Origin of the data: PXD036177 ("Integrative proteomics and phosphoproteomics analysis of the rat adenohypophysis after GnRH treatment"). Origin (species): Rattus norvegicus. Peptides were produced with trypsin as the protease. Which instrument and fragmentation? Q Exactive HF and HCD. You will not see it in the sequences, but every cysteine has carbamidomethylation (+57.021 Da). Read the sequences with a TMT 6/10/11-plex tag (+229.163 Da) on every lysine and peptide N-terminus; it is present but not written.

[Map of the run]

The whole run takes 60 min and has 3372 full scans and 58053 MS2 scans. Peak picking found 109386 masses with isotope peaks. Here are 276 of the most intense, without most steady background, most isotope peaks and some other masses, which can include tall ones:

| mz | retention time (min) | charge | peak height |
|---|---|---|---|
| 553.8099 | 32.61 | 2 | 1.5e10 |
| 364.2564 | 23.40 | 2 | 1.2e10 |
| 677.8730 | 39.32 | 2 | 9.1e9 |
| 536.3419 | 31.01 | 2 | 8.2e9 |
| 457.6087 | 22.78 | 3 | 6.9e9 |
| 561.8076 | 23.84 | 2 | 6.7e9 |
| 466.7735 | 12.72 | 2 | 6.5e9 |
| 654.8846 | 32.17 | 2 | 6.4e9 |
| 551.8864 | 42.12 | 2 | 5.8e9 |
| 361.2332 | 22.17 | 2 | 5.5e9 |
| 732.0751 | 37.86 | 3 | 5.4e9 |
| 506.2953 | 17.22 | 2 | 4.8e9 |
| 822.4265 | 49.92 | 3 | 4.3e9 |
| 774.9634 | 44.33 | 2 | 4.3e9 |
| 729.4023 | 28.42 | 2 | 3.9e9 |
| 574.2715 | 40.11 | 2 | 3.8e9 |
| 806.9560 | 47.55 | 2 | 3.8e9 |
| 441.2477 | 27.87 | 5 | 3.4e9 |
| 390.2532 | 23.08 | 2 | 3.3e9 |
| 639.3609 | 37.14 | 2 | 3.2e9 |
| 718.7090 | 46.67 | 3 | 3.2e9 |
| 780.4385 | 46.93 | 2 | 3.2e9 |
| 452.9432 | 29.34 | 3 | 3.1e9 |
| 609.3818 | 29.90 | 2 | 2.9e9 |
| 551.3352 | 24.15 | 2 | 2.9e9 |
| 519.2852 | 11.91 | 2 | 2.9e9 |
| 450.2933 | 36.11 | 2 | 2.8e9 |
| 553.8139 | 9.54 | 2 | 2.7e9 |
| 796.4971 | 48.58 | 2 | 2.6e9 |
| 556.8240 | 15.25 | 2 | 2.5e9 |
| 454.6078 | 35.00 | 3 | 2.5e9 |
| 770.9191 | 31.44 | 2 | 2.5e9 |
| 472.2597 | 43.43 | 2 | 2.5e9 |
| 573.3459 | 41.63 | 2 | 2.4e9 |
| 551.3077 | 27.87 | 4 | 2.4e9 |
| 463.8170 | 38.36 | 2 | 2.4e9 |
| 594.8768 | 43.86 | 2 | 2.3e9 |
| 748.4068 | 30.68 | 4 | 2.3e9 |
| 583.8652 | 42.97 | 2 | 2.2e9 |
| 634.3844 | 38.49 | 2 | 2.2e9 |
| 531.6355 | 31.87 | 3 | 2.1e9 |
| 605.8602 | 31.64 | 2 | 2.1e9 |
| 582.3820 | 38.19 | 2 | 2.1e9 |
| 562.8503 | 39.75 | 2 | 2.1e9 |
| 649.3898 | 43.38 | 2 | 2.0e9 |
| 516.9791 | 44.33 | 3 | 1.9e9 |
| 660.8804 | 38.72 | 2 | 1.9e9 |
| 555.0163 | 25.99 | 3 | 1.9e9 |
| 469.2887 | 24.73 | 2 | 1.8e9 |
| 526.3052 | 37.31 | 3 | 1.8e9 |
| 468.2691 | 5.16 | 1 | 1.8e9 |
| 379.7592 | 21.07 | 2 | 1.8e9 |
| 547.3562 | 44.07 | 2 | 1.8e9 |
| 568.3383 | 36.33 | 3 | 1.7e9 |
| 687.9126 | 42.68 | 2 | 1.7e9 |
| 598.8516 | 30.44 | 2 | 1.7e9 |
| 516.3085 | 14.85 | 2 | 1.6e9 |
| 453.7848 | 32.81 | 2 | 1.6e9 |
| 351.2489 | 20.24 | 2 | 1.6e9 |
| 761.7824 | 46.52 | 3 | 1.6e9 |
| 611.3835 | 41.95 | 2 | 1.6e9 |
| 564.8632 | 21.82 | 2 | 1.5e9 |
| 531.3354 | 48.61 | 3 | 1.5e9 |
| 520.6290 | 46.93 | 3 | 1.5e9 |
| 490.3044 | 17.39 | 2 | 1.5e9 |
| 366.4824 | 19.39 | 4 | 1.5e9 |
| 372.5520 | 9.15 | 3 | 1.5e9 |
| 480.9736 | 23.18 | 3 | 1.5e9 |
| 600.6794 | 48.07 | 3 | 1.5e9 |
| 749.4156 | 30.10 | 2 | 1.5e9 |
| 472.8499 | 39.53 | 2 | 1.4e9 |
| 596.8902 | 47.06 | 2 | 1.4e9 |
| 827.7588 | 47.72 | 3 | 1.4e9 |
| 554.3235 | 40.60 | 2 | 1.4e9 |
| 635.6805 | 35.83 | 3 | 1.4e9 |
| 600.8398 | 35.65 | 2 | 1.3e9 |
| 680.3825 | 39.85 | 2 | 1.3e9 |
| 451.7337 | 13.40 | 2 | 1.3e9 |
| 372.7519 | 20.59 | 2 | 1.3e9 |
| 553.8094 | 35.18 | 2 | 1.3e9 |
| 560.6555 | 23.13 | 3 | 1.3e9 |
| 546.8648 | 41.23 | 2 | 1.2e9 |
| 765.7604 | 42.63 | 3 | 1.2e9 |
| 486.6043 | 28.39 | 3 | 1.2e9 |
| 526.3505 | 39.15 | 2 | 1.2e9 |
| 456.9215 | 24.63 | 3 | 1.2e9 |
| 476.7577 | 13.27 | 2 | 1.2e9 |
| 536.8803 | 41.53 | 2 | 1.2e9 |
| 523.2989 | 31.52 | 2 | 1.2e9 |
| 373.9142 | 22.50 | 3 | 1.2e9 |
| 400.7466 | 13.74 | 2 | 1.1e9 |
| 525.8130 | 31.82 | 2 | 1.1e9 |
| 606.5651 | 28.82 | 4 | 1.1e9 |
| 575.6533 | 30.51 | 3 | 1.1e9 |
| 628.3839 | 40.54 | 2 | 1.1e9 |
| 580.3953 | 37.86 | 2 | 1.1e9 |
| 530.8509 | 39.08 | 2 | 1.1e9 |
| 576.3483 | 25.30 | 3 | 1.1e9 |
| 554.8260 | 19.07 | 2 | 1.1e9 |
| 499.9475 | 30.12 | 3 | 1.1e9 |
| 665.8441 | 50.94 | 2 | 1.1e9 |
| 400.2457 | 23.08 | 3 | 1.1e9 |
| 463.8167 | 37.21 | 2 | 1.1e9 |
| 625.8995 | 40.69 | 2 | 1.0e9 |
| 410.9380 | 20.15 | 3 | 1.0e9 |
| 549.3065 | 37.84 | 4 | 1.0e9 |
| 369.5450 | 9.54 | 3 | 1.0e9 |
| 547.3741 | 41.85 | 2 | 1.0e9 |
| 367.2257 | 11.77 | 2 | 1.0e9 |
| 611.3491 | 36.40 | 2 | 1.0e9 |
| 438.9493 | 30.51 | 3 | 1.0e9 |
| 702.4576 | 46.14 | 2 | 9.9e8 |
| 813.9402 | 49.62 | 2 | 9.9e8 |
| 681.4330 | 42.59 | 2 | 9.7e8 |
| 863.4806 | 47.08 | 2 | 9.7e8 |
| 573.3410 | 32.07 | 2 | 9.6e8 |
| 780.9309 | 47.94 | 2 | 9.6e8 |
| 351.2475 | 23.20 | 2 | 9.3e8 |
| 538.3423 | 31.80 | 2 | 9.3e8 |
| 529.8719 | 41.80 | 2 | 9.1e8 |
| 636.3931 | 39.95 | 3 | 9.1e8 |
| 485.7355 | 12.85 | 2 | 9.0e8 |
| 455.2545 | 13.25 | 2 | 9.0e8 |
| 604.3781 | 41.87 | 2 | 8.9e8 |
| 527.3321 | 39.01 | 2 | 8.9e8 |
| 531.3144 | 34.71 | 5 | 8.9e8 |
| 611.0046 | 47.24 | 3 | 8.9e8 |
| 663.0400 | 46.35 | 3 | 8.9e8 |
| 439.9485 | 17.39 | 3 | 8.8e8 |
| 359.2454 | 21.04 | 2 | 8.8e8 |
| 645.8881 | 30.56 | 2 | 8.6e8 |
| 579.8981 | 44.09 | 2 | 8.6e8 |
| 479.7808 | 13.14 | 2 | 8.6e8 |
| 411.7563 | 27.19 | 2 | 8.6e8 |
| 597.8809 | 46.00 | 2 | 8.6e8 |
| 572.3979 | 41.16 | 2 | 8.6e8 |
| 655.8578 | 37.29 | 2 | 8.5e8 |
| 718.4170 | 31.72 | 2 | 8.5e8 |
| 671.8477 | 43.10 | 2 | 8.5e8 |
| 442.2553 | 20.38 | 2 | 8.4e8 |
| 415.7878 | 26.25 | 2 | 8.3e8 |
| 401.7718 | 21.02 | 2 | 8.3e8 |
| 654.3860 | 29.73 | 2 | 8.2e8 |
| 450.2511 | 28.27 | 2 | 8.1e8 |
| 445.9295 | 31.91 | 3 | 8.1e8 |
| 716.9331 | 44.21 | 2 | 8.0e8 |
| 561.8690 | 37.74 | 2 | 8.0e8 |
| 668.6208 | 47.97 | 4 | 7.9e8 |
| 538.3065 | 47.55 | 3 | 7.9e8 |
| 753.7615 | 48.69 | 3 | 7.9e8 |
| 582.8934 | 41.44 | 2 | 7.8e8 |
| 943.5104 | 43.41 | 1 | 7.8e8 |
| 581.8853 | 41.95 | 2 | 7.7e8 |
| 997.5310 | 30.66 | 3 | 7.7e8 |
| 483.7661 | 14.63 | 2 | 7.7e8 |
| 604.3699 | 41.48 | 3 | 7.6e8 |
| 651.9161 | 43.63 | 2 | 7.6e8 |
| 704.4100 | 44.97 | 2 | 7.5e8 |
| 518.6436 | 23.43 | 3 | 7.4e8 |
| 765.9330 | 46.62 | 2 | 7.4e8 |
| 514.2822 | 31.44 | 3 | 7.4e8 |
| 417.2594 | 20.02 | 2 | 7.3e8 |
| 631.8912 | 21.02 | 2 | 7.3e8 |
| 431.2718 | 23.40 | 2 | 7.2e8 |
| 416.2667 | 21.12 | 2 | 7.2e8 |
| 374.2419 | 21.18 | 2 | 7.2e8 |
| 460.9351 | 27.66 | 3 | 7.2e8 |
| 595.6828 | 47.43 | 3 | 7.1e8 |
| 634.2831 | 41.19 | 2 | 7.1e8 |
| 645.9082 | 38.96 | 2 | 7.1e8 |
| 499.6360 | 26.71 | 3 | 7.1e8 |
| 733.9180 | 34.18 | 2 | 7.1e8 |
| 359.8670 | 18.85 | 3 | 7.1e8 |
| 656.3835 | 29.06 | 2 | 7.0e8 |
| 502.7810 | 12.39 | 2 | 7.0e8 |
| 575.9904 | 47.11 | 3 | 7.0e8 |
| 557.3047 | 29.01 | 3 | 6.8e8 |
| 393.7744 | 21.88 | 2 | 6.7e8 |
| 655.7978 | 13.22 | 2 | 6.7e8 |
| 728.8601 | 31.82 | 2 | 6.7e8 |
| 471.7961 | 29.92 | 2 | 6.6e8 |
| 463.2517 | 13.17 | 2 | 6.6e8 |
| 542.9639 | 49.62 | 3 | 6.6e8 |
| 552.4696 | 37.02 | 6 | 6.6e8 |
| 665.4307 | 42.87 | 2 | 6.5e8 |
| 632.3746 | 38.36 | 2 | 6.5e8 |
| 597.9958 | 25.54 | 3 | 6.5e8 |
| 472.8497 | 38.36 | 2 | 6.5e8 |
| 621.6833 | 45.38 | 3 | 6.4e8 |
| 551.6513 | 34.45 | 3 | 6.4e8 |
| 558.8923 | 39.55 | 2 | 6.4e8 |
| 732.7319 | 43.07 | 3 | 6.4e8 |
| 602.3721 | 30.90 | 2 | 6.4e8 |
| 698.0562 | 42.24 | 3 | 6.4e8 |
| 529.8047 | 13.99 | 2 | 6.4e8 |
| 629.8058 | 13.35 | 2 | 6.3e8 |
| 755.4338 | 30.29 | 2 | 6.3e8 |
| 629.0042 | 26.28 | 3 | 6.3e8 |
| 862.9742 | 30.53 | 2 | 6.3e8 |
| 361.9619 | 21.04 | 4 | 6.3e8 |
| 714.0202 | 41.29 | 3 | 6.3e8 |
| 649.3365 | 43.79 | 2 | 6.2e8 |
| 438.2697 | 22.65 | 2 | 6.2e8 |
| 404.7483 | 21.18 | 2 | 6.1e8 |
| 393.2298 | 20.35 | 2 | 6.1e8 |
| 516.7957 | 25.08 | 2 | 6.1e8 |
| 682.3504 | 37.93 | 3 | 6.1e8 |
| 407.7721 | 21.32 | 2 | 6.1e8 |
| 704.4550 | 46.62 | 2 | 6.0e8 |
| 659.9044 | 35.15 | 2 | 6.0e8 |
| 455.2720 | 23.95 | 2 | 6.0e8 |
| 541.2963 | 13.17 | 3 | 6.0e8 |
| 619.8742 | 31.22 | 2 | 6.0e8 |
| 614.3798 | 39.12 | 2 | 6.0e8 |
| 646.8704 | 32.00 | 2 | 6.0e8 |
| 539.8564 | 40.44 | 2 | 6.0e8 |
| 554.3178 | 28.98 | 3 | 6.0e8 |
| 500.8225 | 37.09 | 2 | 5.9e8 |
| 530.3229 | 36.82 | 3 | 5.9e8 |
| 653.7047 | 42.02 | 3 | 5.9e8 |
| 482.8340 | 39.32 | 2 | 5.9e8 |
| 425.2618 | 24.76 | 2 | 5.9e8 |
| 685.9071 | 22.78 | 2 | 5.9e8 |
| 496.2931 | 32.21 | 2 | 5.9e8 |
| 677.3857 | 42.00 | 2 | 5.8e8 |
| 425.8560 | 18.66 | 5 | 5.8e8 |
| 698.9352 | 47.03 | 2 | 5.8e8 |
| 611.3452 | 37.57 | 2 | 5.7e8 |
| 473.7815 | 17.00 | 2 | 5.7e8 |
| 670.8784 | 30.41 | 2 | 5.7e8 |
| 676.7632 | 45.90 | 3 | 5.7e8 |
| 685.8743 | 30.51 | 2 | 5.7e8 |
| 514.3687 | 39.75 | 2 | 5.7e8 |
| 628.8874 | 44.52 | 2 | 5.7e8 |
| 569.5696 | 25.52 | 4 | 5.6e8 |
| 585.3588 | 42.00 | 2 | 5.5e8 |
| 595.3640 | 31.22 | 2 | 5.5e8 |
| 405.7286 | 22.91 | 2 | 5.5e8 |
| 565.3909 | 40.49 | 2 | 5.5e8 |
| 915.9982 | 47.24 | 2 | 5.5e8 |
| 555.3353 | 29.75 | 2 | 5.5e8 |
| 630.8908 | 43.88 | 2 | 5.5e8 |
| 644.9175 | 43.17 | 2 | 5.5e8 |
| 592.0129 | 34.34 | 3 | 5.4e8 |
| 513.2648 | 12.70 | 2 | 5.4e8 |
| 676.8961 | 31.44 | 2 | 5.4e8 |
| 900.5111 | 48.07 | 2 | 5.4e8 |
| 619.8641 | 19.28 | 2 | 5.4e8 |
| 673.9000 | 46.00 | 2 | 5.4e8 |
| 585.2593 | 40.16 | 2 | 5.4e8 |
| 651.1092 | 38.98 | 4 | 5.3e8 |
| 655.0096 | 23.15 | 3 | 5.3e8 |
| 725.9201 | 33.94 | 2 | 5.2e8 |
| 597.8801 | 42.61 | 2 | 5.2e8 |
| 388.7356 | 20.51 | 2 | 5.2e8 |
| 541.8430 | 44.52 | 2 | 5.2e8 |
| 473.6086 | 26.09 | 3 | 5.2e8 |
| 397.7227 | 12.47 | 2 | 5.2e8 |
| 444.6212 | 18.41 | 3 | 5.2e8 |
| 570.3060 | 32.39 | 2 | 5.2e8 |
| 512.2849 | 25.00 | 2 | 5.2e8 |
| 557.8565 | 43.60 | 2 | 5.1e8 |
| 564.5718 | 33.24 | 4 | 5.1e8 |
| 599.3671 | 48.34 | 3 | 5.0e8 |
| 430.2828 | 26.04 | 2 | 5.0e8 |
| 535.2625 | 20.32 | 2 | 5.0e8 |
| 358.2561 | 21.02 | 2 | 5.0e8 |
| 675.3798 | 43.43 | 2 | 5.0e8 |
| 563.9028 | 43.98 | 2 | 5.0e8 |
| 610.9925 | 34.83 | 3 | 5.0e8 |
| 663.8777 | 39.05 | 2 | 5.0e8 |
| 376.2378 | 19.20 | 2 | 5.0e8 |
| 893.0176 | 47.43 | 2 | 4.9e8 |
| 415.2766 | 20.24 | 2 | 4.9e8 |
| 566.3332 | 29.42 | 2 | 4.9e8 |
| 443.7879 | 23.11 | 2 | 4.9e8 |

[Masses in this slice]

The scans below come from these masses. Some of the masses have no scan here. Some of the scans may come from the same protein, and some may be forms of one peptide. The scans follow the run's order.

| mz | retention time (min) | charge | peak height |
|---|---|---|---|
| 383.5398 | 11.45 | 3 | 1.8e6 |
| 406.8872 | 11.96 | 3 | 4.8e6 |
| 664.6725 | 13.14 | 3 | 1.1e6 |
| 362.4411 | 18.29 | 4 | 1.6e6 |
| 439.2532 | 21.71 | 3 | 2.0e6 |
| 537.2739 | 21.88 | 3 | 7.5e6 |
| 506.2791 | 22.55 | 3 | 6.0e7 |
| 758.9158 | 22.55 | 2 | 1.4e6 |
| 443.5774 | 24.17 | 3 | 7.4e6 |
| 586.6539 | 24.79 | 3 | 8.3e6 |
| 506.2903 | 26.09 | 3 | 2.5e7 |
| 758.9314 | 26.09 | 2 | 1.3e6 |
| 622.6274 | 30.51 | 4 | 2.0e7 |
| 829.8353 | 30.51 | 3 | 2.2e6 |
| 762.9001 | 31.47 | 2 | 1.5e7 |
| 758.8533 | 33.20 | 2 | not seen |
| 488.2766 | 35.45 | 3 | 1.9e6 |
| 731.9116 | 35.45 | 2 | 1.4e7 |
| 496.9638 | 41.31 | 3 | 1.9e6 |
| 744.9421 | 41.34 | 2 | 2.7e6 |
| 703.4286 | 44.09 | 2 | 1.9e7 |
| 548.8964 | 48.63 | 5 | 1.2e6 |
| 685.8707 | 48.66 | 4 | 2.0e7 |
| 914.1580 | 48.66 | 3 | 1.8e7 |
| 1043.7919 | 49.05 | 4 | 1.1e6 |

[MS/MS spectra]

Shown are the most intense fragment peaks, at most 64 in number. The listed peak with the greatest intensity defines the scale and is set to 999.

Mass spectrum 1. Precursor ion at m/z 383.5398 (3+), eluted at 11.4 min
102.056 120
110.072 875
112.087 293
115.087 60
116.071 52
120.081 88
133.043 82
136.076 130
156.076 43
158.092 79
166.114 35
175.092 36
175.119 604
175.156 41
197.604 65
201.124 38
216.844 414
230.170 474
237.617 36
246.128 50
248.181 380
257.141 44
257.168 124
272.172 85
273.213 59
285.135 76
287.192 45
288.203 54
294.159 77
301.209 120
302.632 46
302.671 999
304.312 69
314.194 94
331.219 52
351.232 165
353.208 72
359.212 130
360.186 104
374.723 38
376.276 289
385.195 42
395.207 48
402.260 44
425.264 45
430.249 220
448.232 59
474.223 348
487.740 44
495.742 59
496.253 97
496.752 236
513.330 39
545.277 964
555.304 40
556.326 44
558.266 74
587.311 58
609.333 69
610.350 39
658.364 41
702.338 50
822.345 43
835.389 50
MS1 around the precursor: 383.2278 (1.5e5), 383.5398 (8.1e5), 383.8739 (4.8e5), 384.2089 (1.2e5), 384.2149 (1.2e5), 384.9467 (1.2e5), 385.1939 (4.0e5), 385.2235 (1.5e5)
Top hit: AEDLCRR
Probability correct: 99%
Fragment annotation:
302.671 → y4 2+
545.277 → b3
175.119 → y1
230.170 → tag ion
474.223 → y3-NH3
112.087 → immonium R-NH3
430.249 → b2
102.056 → immonium E
301.209 → b1
360.186 → y5 2+
314.194 → y2-NH3
133.043 → immonium C(cam)
158.092 → y1-NH3
294.159 → y4-NH3 2+
273.213 → a1
587.311 → y4-NH3
331.219 → y2
246.128 → y3 2+
702.338 → y5-NH3
402.260 → a2
658.364 → b4
237.617 → y3-NH3 2+
166.114 → y2 2+

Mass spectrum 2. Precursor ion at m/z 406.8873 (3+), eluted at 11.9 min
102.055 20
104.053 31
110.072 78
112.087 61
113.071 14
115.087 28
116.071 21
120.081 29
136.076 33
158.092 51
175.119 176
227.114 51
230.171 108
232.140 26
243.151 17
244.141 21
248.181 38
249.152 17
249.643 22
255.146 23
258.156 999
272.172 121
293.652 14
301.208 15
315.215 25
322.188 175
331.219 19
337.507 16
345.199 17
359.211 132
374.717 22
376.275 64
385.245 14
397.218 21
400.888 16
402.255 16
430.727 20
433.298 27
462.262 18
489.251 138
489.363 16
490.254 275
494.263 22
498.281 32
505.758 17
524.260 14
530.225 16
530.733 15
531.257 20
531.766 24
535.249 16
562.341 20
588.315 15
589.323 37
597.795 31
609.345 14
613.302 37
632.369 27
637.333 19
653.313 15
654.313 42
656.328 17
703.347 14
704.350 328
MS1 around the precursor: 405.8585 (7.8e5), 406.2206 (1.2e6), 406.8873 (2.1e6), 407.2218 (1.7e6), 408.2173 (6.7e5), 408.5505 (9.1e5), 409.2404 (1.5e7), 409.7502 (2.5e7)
Top hit: EMVDSRPR
Probability correct: 99%
Fragment annotation:
258.156 → y4 2+
704.350 → b4
490.254 → b2
175.119 → y1
359.211 → b1
272.172 → y2
230.171 → tag ion
112.087 → immonium R-NH3
158.092 → y1-NH3
589.323 → b3
613.302 → y5-NH3
498.281 → y4-NH3
104.053 → immonium M
255.146 → y2-NH3
249.643 → y4-NH3 2+
244.141 → int. SR
102.055 → immonium E
430.727 → y7 2+
331.219 → a1
462.262 → a2
249.152 → y4-H2O 2+
400.888 → p-H2O 3+

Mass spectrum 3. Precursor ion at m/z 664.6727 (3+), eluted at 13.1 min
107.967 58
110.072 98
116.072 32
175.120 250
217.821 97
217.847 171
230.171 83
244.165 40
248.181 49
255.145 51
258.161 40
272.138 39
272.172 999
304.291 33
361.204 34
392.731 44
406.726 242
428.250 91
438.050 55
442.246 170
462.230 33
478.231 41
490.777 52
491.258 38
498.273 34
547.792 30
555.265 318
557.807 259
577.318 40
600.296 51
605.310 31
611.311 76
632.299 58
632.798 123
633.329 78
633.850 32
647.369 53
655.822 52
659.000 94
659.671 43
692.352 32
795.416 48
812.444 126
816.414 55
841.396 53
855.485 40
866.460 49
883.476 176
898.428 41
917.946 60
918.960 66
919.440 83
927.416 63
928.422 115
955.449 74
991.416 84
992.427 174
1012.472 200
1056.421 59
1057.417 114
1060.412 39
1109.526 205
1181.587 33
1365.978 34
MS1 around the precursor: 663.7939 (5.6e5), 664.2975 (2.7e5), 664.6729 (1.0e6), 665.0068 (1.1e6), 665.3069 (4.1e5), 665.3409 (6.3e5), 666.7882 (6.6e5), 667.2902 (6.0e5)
Top hit: REPAEAPGGGGGTQHWR
Probability correct: 99%
Fragment annotation:
555.265 → y11 2+
175.120 → y1
406.726 → b5 2+
1109.526 → y11
1012.472 → y10
883.476 → b6
442.246 → b6 2+
812.444 → b5
110.072 → immonium H
659.000 → p-NH3 3+
230.171 → tag ion
633.329 → b12 2+
955.449 → y9
816.414 → b15 2+
841.396 → y7
490.777 → b7 2+
866.460 → b6-NH3
795.416 → b5-NH3
898.428 → y8
478.231 → y9 2+
855.485 → a6
258.161 → b2 2+
361.204 → y2
547.792 → b9 2+

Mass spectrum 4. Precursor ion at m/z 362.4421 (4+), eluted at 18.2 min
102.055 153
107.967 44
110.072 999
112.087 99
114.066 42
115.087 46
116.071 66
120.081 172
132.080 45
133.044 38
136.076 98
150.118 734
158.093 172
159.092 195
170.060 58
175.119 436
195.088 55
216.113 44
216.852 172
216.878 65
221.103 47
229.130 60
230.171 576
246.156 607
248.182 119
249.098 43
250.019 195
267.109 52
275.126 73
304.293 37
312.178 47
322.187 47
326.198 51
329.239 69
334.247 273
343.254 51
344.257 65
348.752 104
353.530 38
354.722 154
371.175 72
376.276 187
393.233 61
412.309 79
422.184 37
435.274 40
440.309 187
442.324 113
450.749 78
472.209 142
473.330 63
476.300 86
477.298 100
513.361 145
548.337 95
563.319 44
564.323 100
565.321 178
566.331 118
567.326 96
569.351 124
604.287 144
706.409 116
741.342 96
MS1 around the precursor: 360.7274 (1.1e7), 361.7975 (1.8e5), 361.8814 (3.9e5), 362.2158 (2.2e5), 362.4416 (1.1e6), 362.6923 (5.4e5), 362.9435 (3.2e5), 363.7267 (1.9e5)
Top hit: PLEHHGWDAR
Probability correct: 99%
Fragment annotation:
110.072 → immonium H
246.156 → y2
230.171 → tag ion
175.119 → y1
159.092 → immonium W
440.309 → b2
158.093 → y1-NH3
102.055 → immonium E
604.287 → y5
569.351 → b3
706.409 → b4
112.087 → immonium R-NH3
741.342 → y6
412.309 → a2
450.749 → b6 2+
371.175 → y6 2+
229.130 → y2-NH3

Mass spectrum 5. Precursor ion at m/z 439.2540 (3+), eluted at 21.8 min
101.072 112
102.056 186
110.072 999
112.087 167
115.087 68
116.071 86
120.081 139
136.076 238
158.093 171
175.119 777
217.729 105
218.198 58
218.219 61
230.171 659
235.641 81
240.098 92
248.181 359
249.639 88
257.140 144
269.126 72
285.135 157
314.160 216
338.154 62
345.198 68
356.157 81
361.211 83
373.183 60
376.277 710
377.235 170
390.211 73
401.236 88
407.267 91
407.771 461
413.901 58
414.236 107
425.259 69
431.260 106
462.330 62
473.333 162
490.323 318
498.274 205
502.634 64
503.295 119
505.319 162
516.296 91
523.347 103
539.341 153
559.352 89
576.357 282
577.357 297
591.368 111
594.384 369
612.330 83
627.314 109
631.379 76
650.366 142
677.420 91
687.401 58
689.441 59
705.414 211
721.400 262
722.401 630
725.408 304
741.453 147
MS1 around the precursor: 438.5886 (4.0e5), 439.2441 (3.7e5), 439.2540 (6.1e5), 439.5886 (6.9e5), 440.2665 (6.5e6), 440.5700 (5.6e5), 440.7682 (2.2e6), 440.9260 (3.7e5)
Top hit: not identified

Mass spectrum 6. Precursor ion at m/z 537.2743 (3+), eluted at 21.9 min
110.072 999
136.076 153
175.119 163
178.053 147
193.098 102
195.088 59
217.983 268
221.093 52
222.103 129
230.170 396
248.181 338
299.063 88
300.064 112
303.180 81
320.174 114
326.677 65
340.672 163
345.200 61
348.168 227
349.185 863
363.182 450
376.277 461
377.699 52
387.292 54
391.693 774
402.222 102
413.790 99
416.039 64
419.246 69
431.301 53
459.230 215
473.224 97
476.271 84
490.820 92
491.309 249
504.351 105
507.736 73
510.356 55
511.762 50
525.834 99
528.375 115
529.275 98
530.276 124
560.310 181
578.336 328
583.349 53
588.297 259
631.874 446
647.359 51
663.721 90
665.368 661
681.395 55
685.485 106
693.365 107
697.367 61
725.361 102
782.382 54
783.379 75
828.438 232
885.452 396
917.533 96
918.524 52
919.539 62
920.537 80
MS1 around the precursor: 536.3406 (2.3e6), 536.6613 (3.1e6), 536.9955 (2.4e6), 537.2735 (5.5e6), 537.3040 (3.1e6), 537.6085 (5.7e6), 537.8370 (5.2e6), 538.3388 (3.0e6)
Top hit: DGWHGYSSDK
Probability correct: 99%
Fragment annotation:
110.072 → immonium H
391.693 → b5 2+
665.368 → y4
376.277 → y1
363.182 → b4 2+
885.452 → y6
230.170 → tag ion
578.336 → y3
588.297 → b3
491.309 → y2
828.438 → y5
560.310 → a3
136.076 → immonium Y
193.098 → int. GY-CO
402.222 → b2
725.361 → b4
473.224 → b6 2+
507.736 → b7-H2O 2+
345.200 → b1
697.367 → a4
195.088 → int. HG
782.382 → b5
221.093 → int. GY
647.359 → y4-H2O
511.762 → y7 2+

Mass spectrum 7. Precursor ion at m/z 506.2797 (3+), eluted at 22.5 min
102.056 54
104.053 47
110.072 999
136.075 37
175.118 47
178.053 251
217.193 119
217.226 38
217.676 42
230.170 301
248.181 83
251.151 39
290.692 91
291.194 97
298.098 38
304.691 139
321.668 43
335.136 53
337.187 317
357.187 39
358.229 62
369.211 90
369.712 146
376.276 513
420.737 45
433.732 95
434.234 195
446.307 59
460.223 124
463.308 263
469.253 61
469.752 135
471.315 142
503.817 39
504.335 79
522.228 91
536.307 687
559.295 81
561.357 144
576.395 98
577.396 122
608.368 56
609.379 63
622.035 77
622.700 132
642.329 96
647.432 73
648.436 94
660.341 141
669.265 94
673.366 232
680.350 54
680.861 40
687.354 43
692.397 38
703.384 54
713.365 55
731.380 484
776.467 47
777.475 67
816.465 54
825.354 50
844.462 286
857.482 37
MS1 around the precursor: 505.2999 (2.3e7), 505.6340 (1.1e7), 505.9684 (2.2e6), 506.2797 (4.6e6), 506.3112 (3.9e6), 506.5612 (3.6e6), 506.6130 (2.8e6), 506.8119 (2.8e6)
Top hit: DDVTALHCK
Probability correct: 99%
Fragment annotation:
110.072 → immonium H
536.307 → y2
376.276 → y1
731.380 → b5
337.187 → y3 2+
230.170 → tag ion
844.462 → b6
673.366 → y3
660.341 → b4
460.223 → b2
642.329 → b4-H2O
559.295 → b3
713.365 → b5-H2O
816.465 → a6
703.384 → a5
420.737 → y5-NH3 2+
251.151 → int. LH
298.098 → int. HC
857.482 → y5
Looks chimeric with: QIHEEALSK/3 at m/z 504.97, with y2 463.308, b2 471.315, y3 576.395, b3 608.368, y4 647.432, y5 776.467

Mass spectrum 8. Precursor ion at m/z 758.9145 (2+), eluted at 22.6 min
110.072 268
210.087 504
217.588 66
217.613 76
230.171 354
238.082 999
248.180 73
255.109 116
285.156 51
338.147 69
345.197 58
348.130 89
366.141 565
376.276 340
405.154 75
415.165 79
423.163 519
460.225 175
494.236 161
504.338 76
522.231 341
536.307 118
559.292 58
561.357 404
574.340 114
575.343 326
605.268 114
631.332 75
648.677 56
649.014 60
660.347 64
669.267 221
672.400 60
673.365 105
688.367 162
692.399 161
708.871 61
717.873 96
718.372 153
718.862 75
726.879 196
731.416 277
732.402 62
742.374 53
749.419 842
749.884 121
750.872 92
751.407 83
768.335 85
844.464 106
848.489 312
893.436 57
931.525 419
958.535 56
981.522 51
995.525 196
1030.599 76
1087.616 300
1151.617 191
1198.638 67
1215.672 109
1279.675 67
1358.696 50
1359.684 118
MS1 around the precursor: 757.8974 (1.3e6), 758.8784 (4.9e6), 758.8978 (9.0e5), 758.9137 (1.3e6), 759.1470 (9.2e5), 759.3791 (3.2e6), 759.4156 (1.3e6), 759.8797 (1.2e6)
The same neutral mass as scan 7, at another charge and at about the same time. Shared peaks include that scan's b2, b3, b4, b6, y1, y2 and y3.
Top hit: DDVTALHCK
Probability correct: 90%
Fragment annotation:
230.171 → tag ion
376.276 → y1
110.072 → immonium H
460.225 → b2
536.307 → y2
844.464 → b6
673.365 → y3
660.347 → b4
345.197 → b1
559.292 → b3
958.535 → y6
981.522 → b7

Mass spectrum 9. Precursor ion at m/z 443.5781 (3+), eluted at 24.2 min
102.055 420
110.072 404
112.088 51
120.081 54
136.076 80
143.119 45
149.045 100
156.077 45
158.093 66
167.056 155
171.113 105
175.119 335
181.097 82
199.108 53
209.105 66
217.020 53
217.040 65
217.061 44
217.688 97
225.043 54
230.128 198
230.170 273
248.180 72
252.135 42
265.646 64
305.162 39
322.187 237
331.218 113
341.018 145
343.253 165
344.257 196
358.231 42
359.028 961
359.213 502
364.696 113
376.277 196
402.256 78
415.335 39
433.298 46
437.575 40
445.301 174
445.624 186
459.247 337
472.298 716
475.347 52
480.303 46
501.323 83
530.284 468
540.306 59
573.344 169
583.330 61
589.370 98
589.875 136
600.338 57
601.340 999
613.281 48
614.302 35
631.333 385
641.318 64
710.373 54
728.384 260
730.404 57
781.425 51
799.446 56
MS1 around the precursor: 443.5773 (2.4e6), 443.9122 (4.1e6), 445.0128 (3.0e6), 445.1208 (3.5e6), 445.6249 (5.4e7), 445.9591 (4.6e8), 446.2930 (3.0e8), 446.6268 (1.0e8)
Top hit: ELEPTAHFR
Probability correct: 99%
Fragment annotation:
601.340 → b3
472.298 → b2
359.213 → b1
530.284 → y4
102.055 → immonium E
110.072 → immonium H
631.333 → y5
459.247 → y3
175.119 → y1
230.170 → tag ion
728.384 → y6
322.187 → y2
230.128 → y3 2+
573.344 → a3
331.218 → a1
364.696 → y6 2+
171.113 → int. PT-CO
181.097 → int. PT-H2O
158.093 → y1-NH3
209.105 → int. AH
265.646 → y4 2+
583.330 → b3-H2O
799.446 → b5
710.373 → y6-H2O
120.081 → immonium F
199.108 → int. PT
781.425 → b5-H2O
112.088 → immonium R-NH3
437.575 → p-H2O 3+
305.162 → y2-NH3
614.302 → y5-NH3

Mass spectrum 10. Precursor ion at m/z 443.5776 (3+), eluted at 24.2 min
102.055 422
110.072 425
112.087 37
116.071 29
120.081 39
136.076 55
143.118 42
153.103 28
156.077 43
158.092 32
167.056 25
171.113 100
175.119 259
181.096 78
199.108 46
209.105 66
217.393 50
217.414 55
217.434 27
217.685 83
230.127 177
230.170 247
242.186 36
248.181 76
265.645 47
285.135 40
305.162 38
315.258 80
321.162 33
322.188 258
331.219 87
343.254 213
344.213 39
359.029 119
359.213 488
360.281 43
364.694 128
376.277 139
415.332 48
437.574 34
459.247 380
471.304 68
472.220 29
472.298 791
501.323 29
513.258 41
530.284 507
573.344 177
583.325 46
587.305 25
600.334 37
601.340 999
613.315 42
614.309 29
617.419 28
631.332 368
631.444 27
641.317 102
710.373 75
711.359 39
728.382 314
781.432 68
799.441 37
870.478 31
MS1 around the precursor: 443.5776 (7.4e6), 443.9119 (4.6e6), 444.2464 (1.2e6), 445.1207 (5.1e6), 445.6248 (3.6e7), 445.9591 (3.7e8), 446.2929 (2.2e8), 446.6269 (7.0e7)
Same precursor as scan 9 and at about the same time. The peaks in common include that scan's y2, y3, y3 2+, y4, y4 2+, y5, y6 and y6 2+.
Top hit: ELEPTAHFR
Probability correct: 99%
Fragment annotation:
601.340 → b3
472.298 → b2
530.284 → y4
359.213 → b1
110.072 → immonium H
102.055 → immonium E
459.247 → y3
631.332 → y5
728.382 → y6
175.119 → y1
322.188 → y2
230.170 → tag ion
573.344 → a3
230.127 → y3 2+
364.694 → y6 2+
171.113 → int. PT-CO
331.219 → a1
181.096 → int. PT-H2O
710.373 → y6-H2O
781.432 → b5-H2O
209.105 → int. AH
265.645 → y4 2+
583.325 → b3-H2O
199.108 → int. PT
513.258 → y4-NH3
285.135 → int. HF
711.359 → y6-NH3
120.081 → immonium F
305.162 → y2-NH3
799.441 → b5
112.087 → immonium R-NH3
437.574 → p-H2O 3+
158.092 → y1-NH3
870.478 → b6
614.309 → y5-NH3

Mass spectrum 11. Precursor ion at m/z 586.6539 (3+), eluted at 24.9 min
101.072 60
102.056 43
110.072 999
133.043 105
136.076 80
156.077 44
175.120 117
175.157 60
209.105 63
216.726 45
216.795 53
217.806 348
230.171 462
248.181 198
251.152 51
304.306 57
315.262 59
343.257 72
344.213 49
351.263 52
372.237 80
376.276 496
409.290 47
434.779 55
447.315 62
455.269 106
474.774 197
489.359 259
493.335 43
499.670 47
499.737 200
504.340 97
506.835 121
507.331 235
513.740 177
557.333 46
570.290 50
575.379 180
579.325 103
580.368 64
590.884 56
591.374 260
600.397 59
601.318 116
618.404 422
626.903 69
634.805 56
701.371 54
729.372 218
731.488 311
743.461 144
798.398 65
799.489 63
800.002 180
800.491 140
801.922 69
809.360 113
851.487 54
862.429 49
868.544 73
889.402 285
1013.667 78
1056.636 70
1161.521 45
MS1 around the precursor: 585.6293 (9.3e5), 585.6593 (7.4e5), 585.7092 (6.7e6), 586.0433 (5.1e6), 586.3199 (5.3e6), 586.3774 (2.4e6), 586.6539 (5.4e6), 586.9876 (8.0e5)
Top hit: NEGAQCHLELK picked at isotope +1
Probability correct: 99%
Fragment annotation:
110.072 → immonium H
376.276 → y1
230.171 → tag ion
618.404 → y3
731.488 → y4
889.402 → b6
489.359 → y2
729.372 → b5
513.740 → b7 2+
601.318 → b4
133.043 → immonium C(cam)
868.544 → y5
101.072 → immonium Q
600.397 → y3-H2O
634.805 → b9 2+
434.779 → y5 2+
251.152 → int. HL
344.213 → b1
102.056 → immonium E

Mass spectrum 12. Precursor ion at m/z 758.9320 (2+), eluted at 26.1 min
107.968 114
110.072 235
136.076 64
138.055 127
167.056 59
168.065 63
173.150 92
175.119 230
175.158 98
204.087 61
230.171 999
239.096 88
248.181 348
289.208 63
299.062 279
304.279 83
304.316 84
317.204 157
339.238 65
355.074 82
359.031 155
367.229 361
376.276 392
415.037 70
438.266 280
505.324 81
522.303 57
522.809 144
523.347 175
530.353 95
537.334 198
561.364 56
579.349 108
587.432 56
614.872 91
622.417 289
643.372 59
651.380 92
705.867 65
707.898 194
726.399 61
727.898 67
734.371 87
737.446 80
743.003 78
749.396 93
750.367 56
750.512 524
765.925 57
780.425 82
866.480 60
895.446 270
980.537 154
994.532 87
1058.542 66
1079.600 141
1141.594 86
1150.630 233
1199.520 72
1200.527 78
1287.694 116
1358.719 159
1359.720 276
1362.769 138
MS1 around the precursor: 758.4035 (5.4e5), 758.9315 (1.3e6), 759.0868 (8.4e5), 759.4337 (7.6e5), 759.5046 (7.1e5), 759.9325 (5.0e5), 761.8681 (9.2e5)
Top hit: HAVNEDVFK
Probability correct: 99%
Fragment annotation:
230.171 → tag ion
376.276 → y1
367.229 → b1
622.417 → y3
438.266 → b2
895.446 → b6
110.072 → immonium H
1150.630 → y8
537.334 → b3
523.347 → y2
980.537 → y6
1079.600 → y7
651.380 → b4
994.532 → b7
1141.594 → b8
780.425 → b5
737.446 → y4
339.238 → a1
866.480 → y5

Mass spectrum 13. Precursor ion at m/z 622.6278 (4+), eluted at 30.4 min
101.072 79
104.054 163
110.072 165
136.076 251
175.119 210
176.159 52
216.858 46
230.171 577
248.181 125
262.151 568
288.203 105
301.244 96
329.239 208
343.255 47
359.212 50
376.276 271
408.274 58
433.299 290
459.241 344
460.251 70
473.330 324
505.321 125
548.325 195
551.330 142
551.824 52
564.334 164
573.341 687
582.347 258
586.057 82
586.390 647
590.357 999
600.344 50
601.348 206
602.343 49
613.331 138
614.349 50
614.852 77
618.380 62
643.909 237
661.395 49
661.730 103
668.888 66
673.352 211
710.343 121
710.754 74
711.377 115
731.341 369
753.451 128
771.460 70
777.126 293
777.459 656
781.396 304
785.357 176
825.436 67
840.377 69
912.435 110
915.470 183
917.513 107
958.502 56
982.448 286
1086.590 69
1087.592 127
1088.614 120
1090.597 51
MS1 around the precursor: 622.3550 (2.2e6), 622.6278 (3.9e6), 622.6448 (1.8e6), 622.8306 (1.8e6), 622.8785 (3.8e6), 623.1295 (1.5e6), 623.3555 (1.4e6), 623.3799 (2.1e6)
Top hit: EEQDIKPVIKDEK
Probability correct: 90%
Fragment annotation:
586.390 → y9 3+
230.171 → tag ion
731.341 → b4
376.276 → y1
643.909 → y7 2+
601.348 → b6 2+
505.321 → y2
661.730 → b11 3+
101.072 → immonium Q
359.212 → b1

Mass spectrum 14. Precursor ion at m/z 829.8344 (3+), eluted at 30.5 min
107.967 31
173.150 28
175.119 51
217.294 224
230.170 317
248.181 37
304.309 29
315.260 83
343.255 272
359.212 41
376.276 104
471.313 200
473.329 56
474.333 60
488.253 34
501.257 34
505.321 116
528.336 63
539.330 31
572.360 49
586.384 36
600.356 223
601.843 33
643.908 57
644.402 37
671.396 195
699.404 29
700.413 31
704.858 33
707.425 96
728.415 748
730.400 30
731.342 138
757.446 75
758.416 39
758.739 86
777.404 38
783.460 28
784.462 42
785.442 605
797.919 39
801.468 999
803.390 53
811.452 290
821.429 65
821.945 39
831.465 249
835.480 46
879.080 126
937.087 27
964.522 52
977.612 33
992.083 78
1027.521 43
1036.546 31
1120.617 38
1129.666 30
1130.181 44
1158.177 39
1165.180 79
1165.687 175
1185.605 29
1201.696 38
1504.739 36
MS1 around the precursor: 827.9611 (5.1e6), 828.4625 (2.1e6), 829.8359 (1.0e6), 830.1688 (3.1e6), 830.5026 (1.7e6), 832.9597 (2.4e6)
Same neutral mass as scan 13, in a different charge state and at about the same time. The peaks in common include scan 13's b1, b4, y1, y2 and y7 2+.
Top hit: EEQDIKPVIKDEK
Probability correct: 90%
Fragment annotation:
230.170 → tag ion
731.342 → b4
879.080 → y9 2+
505.321 → y2
376.276 → y1
992.083 → b11 2+
643.908 → y7 2+
359.212 → b1
1201.696 → b6
586.384 → y6-H2O 2+
488.253 → b2
977.612 → y4
699.404 → b8 2+

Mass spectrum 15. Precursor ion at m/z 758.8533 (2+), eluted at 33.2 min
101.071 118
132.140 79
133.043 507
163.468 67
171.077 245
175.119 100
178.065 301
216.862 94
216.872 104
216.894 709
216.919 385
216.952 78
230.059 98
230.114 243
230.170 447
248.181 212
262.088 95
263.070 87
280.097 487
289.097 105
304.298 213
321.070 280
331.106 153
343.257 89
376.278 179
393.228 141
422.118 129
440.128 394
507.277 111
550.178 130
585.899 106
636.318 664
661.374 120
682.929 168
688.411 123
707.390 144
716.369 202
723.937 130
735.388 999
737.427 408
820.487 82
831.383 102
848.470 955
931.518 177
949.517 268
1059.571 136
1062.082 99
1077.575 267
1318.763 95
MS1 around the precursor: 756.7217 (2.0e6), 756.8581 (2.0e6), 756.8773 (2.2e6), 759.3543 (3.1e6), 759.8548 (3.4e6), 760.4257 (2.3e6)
Top hit: unassigned

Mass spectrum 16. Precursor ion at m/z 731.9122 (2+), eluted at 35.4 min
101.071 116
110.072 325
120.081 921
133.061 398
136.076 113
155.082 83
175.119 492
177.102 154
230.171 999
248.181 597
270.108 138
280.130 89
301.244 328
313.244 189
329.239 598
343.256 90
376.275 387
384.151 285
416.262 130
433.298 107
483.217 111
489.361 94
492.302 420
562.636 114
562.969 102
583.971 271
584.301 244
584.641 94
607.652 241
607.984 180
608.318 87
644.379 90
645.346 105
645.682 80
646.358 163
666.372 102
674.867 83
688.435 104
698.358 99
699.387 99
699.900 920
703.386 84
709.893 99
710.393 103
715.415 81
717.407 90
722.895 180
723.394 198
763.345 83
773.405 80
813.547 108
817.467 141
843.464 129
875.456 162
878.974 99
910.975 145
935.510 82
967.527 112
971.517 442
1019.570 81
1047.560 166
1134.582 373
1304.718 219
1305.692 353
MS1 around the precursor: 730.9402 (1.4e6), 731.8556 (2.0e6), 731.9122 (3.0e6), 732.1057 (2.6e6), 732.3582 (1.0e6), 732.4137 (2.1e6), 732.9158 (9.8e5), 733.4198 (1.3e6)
Top hit: VYPVETELQR
Probability correct: 99%
Fragment annotation:
230.171 → tag ion
329.239 → b1
175.119 → y1
971.517 → y8
492.302 → b2
1134.582 → y9
301.244 → a1
723.394 → p-NH3 2+
1047.560 → b7
646.358 → y5
817.467 → b5
416.262 → y3
101.071 → immonium Q
136.076 → immonium Y
1019.570 → a7

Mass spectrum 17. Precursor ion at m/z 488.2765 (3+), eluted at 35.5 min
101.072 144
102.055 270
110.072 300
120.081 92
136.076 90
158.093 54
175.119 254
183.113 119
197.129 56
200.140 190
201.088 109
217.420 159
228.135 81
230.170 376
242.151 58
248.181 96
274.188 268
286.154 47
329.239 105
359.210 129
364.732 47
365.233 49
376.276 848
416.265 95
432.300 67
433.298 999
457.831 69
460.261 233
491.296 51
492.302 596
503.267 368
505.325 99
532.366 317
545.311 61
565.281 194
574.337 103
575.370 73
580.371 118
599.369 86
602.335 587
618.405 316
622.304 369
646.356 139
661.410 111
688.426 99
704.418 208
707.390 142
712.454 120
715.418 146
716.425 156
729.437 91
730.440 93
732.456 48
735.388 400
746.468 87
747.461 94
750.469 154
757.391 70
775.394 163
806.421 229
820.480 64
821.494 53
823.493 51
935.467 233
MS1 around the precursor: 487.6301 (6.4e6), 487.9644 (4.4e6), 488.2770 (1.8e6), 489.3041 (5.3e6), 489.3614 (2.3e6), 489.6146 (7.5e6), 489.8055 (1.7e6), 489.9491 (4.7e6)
Same neutral mass as scan 16, in a different charge state and at about the same time. The peaks in common include that scan's b1, b2, y1, y3 and y5.
Top hit: VYPVETELQR
Probability correct: 99%
Fragment annotation:
492.302 → b2
230.170 → tag ion
102.055 → immonium E
175.119 → y1
775.394 → y6
101.072 → immonium Q
646.356 → y5
329.239 → b1
688.426 → b4
416.265 → y3
136.076 → immonium Y
757.391 → y6-H2O
545.311 → y4
158.093 → y1-NH3
286.154 → y2-NH3

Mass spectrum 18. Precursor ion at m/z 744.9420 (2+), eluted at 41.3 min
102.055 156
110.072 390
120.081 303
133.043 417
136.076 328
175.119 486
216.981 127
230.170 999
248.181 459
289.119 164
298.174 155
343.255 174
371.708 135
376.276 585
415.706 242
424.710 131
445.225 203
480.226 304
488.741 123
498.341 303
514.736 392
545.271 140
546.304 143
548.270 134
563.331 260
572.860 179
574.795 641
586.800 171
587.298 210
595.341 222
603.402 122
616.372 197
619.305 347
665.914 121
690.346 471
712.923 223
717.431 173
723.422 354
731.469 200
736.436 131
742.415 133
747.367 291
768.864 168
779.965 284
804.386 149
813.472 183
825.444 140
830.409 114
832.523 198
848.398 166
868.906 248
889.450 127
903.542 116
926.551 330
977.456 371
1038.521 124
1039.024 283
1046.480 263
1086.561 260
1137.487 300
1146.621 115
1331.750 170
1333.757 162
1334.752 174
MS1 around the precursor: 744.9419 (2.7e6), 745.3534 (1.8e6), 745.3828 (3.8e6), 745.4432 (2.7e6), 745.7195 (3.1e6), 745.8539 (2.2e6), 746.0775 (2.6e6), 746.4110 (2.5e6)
Top hit: LNEGLGLPPPPR
Probability correct: 90%
Fragment annotation:
230.170 → tag ion
175.119 → y1
926.551 → b7
563.331 → y5
813.472 → b6
343.255 → b1
102.055 → immonium E
546.304 → y5-NH3
736.436 → p-NH3 2+
903.542 → y9
1146.621 → y11

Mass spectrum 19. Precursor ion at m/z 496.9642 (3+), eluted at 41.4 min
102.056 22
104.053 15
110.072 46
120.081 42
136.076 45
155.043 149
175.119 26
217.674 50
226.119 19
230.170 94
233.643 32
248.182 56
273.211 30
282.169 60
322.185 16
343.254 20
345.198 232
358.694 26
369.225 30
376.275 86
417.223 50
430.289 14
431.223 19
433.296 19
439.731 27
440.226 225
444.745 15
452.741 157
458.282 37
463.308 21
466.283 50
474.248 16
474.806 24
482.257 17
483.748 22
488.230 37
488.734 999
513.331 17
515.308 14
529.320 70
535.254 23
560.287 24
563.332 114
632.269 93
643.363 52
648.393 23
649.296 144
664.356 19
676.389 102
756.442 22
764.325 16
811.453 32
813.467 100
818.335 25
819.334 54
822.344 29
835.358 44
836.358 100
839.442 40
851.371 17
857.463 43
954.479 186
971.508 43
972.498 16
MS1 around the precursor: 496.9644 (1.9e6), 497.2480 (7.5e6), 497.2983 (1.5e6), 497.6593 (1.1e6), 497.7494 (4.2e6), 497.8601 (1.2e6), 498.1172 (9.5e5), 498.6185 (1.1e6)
Same neutral mass as scan 18, in a different charge state and at about the same time. Shared peaks include that scan's b1, b6, y1 and y5.
Top hit: LNEGLGLPPPPR
Probability correct: 90%
Fragment annotation:
563.332 → y5
813.467 → b6
230.170 → tag ion
282.169 → y5 2+
643.363 → b4
466.283 → y4
233.643 → y4 2+
369.225 → y3
175.119 → y1
756.442 → b5
102.056 → immonium E
343.254 → b1

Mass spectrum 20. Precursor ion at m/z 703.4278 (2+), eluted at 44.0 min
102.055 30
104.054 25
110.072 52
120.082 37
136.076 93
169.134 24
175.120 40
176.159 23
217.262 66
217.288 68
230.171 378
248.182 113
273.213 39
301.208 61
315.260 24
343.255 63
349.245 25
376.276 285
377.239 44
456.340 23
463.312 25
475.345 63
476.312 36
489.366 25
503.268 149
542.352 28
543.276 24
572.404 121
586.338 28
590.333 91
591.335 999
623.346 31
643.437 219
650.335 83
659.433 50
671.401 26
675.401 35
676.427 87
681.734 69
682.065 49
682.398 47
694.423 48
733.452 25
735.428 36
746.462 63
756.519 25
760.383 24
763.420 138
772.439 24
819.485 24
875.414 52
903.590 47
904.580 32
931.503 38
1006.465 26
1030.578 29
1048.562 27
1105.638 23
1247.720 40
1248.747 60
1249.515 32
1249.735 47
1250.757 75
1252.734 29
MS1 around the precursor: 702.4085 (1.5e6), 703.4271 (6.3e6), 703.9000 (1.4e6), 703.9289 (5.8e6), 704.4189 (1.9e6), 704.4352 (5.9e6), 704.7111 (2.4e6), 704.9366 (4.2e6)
Top hit: ASDFLPAVK
Probability correct: 99%
Fragment annotation:
230.171 → tag ion
376.276 → y1
643.437 → y4
503.268 → b3
763.420 → b5
650.335 → b4
475.345 → y2
301.208 → b1
694.423 → p-H2O 2+
903.590 → y6
273.213 → a1
931.503 → b7
120.082 → immonium F
735.428 → a5
1030.578 → b8
756.519 → y5
1105.638 → y8

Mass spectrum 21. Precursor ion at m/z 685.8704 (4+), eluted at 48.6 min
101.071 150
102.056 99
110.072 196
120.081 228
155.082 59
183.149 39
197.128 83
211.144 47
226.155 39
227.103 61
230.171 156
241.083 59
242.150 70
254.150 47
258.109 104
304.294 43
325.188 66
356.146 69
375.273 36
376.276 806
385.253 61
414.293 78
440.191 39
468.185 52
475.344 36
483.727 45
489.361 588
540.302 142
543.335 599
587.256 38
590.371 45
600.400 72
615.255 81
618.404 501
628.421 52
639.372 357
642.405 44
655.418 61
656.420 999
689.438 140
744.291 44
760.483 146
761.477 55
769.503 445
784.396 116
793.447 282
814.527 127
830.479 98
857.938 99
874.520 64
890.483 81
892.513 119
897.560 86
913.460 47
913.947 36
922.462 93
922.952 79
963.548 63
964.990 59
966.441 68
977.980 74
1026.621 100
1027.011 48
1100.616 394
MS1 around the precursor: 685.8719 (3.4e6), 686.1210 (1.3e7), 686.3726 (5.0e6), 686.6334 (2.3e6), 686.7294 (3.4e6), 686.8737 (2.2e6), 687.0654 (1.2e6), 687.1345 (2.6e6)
Top hit: AIELLQEFSDQHPENAAEIK
Probability correct: 99%
Fragment annotation:
656.420 → b4
376.276 → y1
543.335 → b3
489.361 → y2
618.404 → y3
769.503 → b5
1100.616 → y8
120.081 → immonium F
110.072 → immonium H
230.171 → tag ion
101.071 → immonium Q
760.483 → y5
689.438 → y4
784.396 → y12 2+
258.109 → int. QE
102.056 → immonium E
857.938 → y13 2+
922.462 → y14 2+
897.560 → b6
414.293 → b2
977.980 → y15-NH3 2+
600.400 → y3-H2O
242.150 → int. LQ
874.520 → y6
227.103 → int. PE
628.421 → a4
468.185 → int. SDQH
913.460 → y14-H2O 2+
913.947 → y14-NH3 2+

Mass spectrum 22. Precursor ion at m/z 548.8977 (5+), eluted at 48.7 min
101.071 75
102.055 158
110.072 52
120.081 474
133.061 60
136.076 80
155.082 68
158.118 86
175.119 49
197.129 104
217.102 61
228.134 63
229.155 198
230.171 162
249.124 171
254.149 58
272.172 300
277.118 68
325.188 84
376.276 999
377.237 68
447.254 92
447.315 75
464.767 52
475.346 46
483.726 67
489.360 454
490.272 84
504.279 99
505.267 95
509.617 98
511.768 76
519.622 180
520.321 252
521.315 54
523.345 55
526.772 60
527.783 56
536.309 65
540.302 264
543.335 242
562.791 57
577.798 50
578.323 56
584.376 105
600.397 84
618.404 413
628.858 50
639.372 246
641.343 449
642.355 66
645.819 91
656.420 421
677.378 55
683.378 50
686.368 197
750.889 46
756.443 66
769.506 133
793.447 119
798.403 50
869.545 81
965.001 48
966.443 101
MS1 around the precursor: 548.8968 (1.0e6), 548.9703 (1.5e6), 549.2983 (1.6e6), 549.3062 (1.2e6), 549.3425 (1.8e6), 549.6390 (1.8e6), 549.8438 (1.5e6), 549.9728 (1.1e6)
The same neutral mass as scan 21, at another charge and at about the same time. Recurring here: scan 21's b3, b4, b5, y1, y2 and y3.
Top hit: AIELLQEFSDQHPENAAEIK
Probability correct: 90%
Fragment annotation:
376.276 → y1
120.081 → immonium F
489.360 → y2
656.420 → b4
618.404 → y3
543.335 → b3
230.171 → tag ion
102.055 → immonium E
769.506 → b5
600.397 → y3-H2O
101.071 → immonium Q
110.072 → immonium H
683.378 → y10 2+

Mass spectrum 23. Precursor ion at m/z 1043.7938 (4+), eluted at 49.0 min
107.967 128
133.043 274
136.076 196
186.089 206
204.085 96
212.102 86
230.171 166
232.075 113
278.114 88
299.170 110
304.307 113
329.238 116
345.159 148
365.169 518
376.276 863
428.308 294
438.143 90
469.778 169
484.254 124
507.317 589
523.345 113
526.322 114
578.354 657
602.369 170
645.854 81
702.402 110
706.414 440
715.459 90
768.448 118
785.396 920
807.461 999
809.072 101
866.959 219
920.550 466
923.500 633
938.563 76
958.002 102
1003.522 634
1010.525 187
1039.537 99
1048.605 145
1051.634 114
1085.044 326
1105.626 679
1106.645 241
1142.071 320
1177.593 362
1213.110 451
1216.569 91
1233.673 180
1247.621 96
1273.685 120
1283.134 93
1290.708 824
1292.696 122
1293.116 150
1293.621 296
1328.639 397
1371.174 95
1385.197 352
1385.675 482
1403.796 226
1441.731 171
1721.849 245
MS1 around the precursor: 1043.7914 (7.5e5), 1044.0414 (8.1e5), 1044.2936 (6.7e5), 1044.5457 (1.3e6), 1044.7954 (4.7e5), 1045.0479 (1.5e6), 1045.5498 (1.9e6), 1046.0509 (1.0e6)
Top hit: VVPENLGLQEGTHELCYNAACALIGQGQLTQAMK
Probability correct: 99%
Fragment annotation:
807.461 → y5
376.276 → y1
1290.708 → y10
1105.626 → y8
578.354 → y3
1003.522 → b16 2+
923.500 → b15 2+
507.317 → y2
920.550 → y6
1213.110 → b20 2+
706.414 → y4
1328.639 → b22 2+
1177.593 → b19 2+
1385.197 → b23 2+
1085.044 → b17 2+
1142.071 → b18 2+
1293.621 → b21 2+ 13C
428.308 → b2
133.043 → immonium C(cam)
1403.796 → y11
866.959 → b14 2+
186.089 → int. NA
136.076 → immonium Y
1233.673 → y9
1441.731 → b24 2+
230.171 → tag ion
1293.116 → b21 2+
345.159 → int. CAL
1048.605 → y7
1273.685 → y10-NH3
768.448 → b5
329.238 → b1
1051.634 → b8
232.075 → int. AC
299.170 → int. GLQ
702.402 → y11 2+
1039.537 → p-NH3 4+
438.143 → int. CYN
278.114 → int. YN
645.854 → y10 2+
938.563 → b7

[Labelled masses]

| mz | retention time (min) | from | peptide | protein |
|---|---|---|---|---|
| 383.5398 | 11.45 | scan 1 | AEDLCRR | Signal recognition particle subunit SRP72 (A6JCW4) |
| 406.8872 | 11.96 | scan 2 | EMVDSRPR | Zmat1 |
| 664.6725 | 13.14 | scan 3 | REPAEAPGGGGGTQHWR | Safb2 |
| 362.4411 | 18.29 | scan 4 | PLEHHGWDAR | Safb2 |
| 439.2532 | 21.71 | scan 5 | unlabelled | - |
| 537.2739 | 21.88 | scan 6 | DGWHGYSSDK | Safb2 |
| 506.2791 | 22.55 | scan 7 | DDVTALHCK | Signal recognition particle subunit SRP72 (A6JCW4) |
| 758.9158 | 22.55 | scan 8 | DDVTALHCK | Signal recognition particle subunit SRP72 (A6JCW4) |
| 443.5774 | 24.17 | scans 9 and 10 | ELEPTAHFR | Zmat1 |
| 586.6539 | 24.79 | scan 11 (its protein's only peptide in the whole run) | NEGAQCHLELK picked at isotope +1 | Phf3 (rests on one peptide) |
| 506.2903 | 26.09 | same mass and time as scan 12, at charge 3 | HAVNEDVFK | Safb2 |
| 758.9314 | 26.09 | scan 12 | HAVNEDVFK | Safb2 |
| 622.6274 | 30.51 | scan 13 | EEQDIKPVIKDEK | Safb2 |
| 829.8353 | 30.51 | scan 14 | EEQDIKPVIKDEK | Safb2 |
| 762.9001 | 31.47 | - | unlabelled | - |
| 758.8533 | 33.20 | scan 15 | unlabelled | - |
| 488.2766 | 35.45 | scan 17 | VYPVETELQR | Acad10 |
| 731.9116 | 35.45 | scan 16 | VYPVETELQR | Acad10 |
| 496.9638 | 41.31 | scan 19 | LNEGLGLPPPPR | Safb2 |
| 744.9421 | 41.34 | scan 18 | LNEGLGLPPPPR | Safb2 |
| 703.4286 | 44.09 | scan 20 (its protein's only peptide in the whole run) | ASDFLPAVK | Katnb1 (rests on one peptide) |
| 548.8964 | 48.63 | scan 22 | AIELLQEFSDQHPENAAEIK | Signal recognition particle subunit SRP72 (A6JCW4) |
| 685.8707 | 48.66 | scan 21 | AIELLQEFSDQHPENAAEIK | Signal recognition particle subunit SRP72 (A6JCW4) |
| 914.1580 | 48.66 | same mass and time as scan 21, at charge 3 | AIELLQEFSDQHPENAAEIK | Signal recognition particle subunit SRP72 (A6JCW4) |
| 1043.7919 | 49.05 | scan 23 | VVPENLGLQEGTHELCYNAACALIGQGQLTQAMK | Signal recognition particle subunit SRP72 (A6JCW4) |

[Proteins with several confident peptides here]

- Scans 1, 7, 8, 21, 22 and 23: 4 peptides of Signal recognition particle subunit SRP72 (rCG_57035, A6JCW4). These scans cover residues 62-70, 183-216, 221-227 and 376-395 of its 728 residues.
- Scans 2, 9 and 10: 2 peptides of Zinc finger, matrin-type 1 (Zmat1, A0ABK0KYD7). These scans cover residues 304-312 and 326-333 of its 711 residues.
- Scans 3, 4, 6, 12, 13, 14, 18 and 19: 6 peptides of Scaffold attachment factor B2 (Safb2, A0A8I6AJV7). These scans cover residues 175-183, 312-328, 431-443, 853-872 and 874-885 of its 992 residues.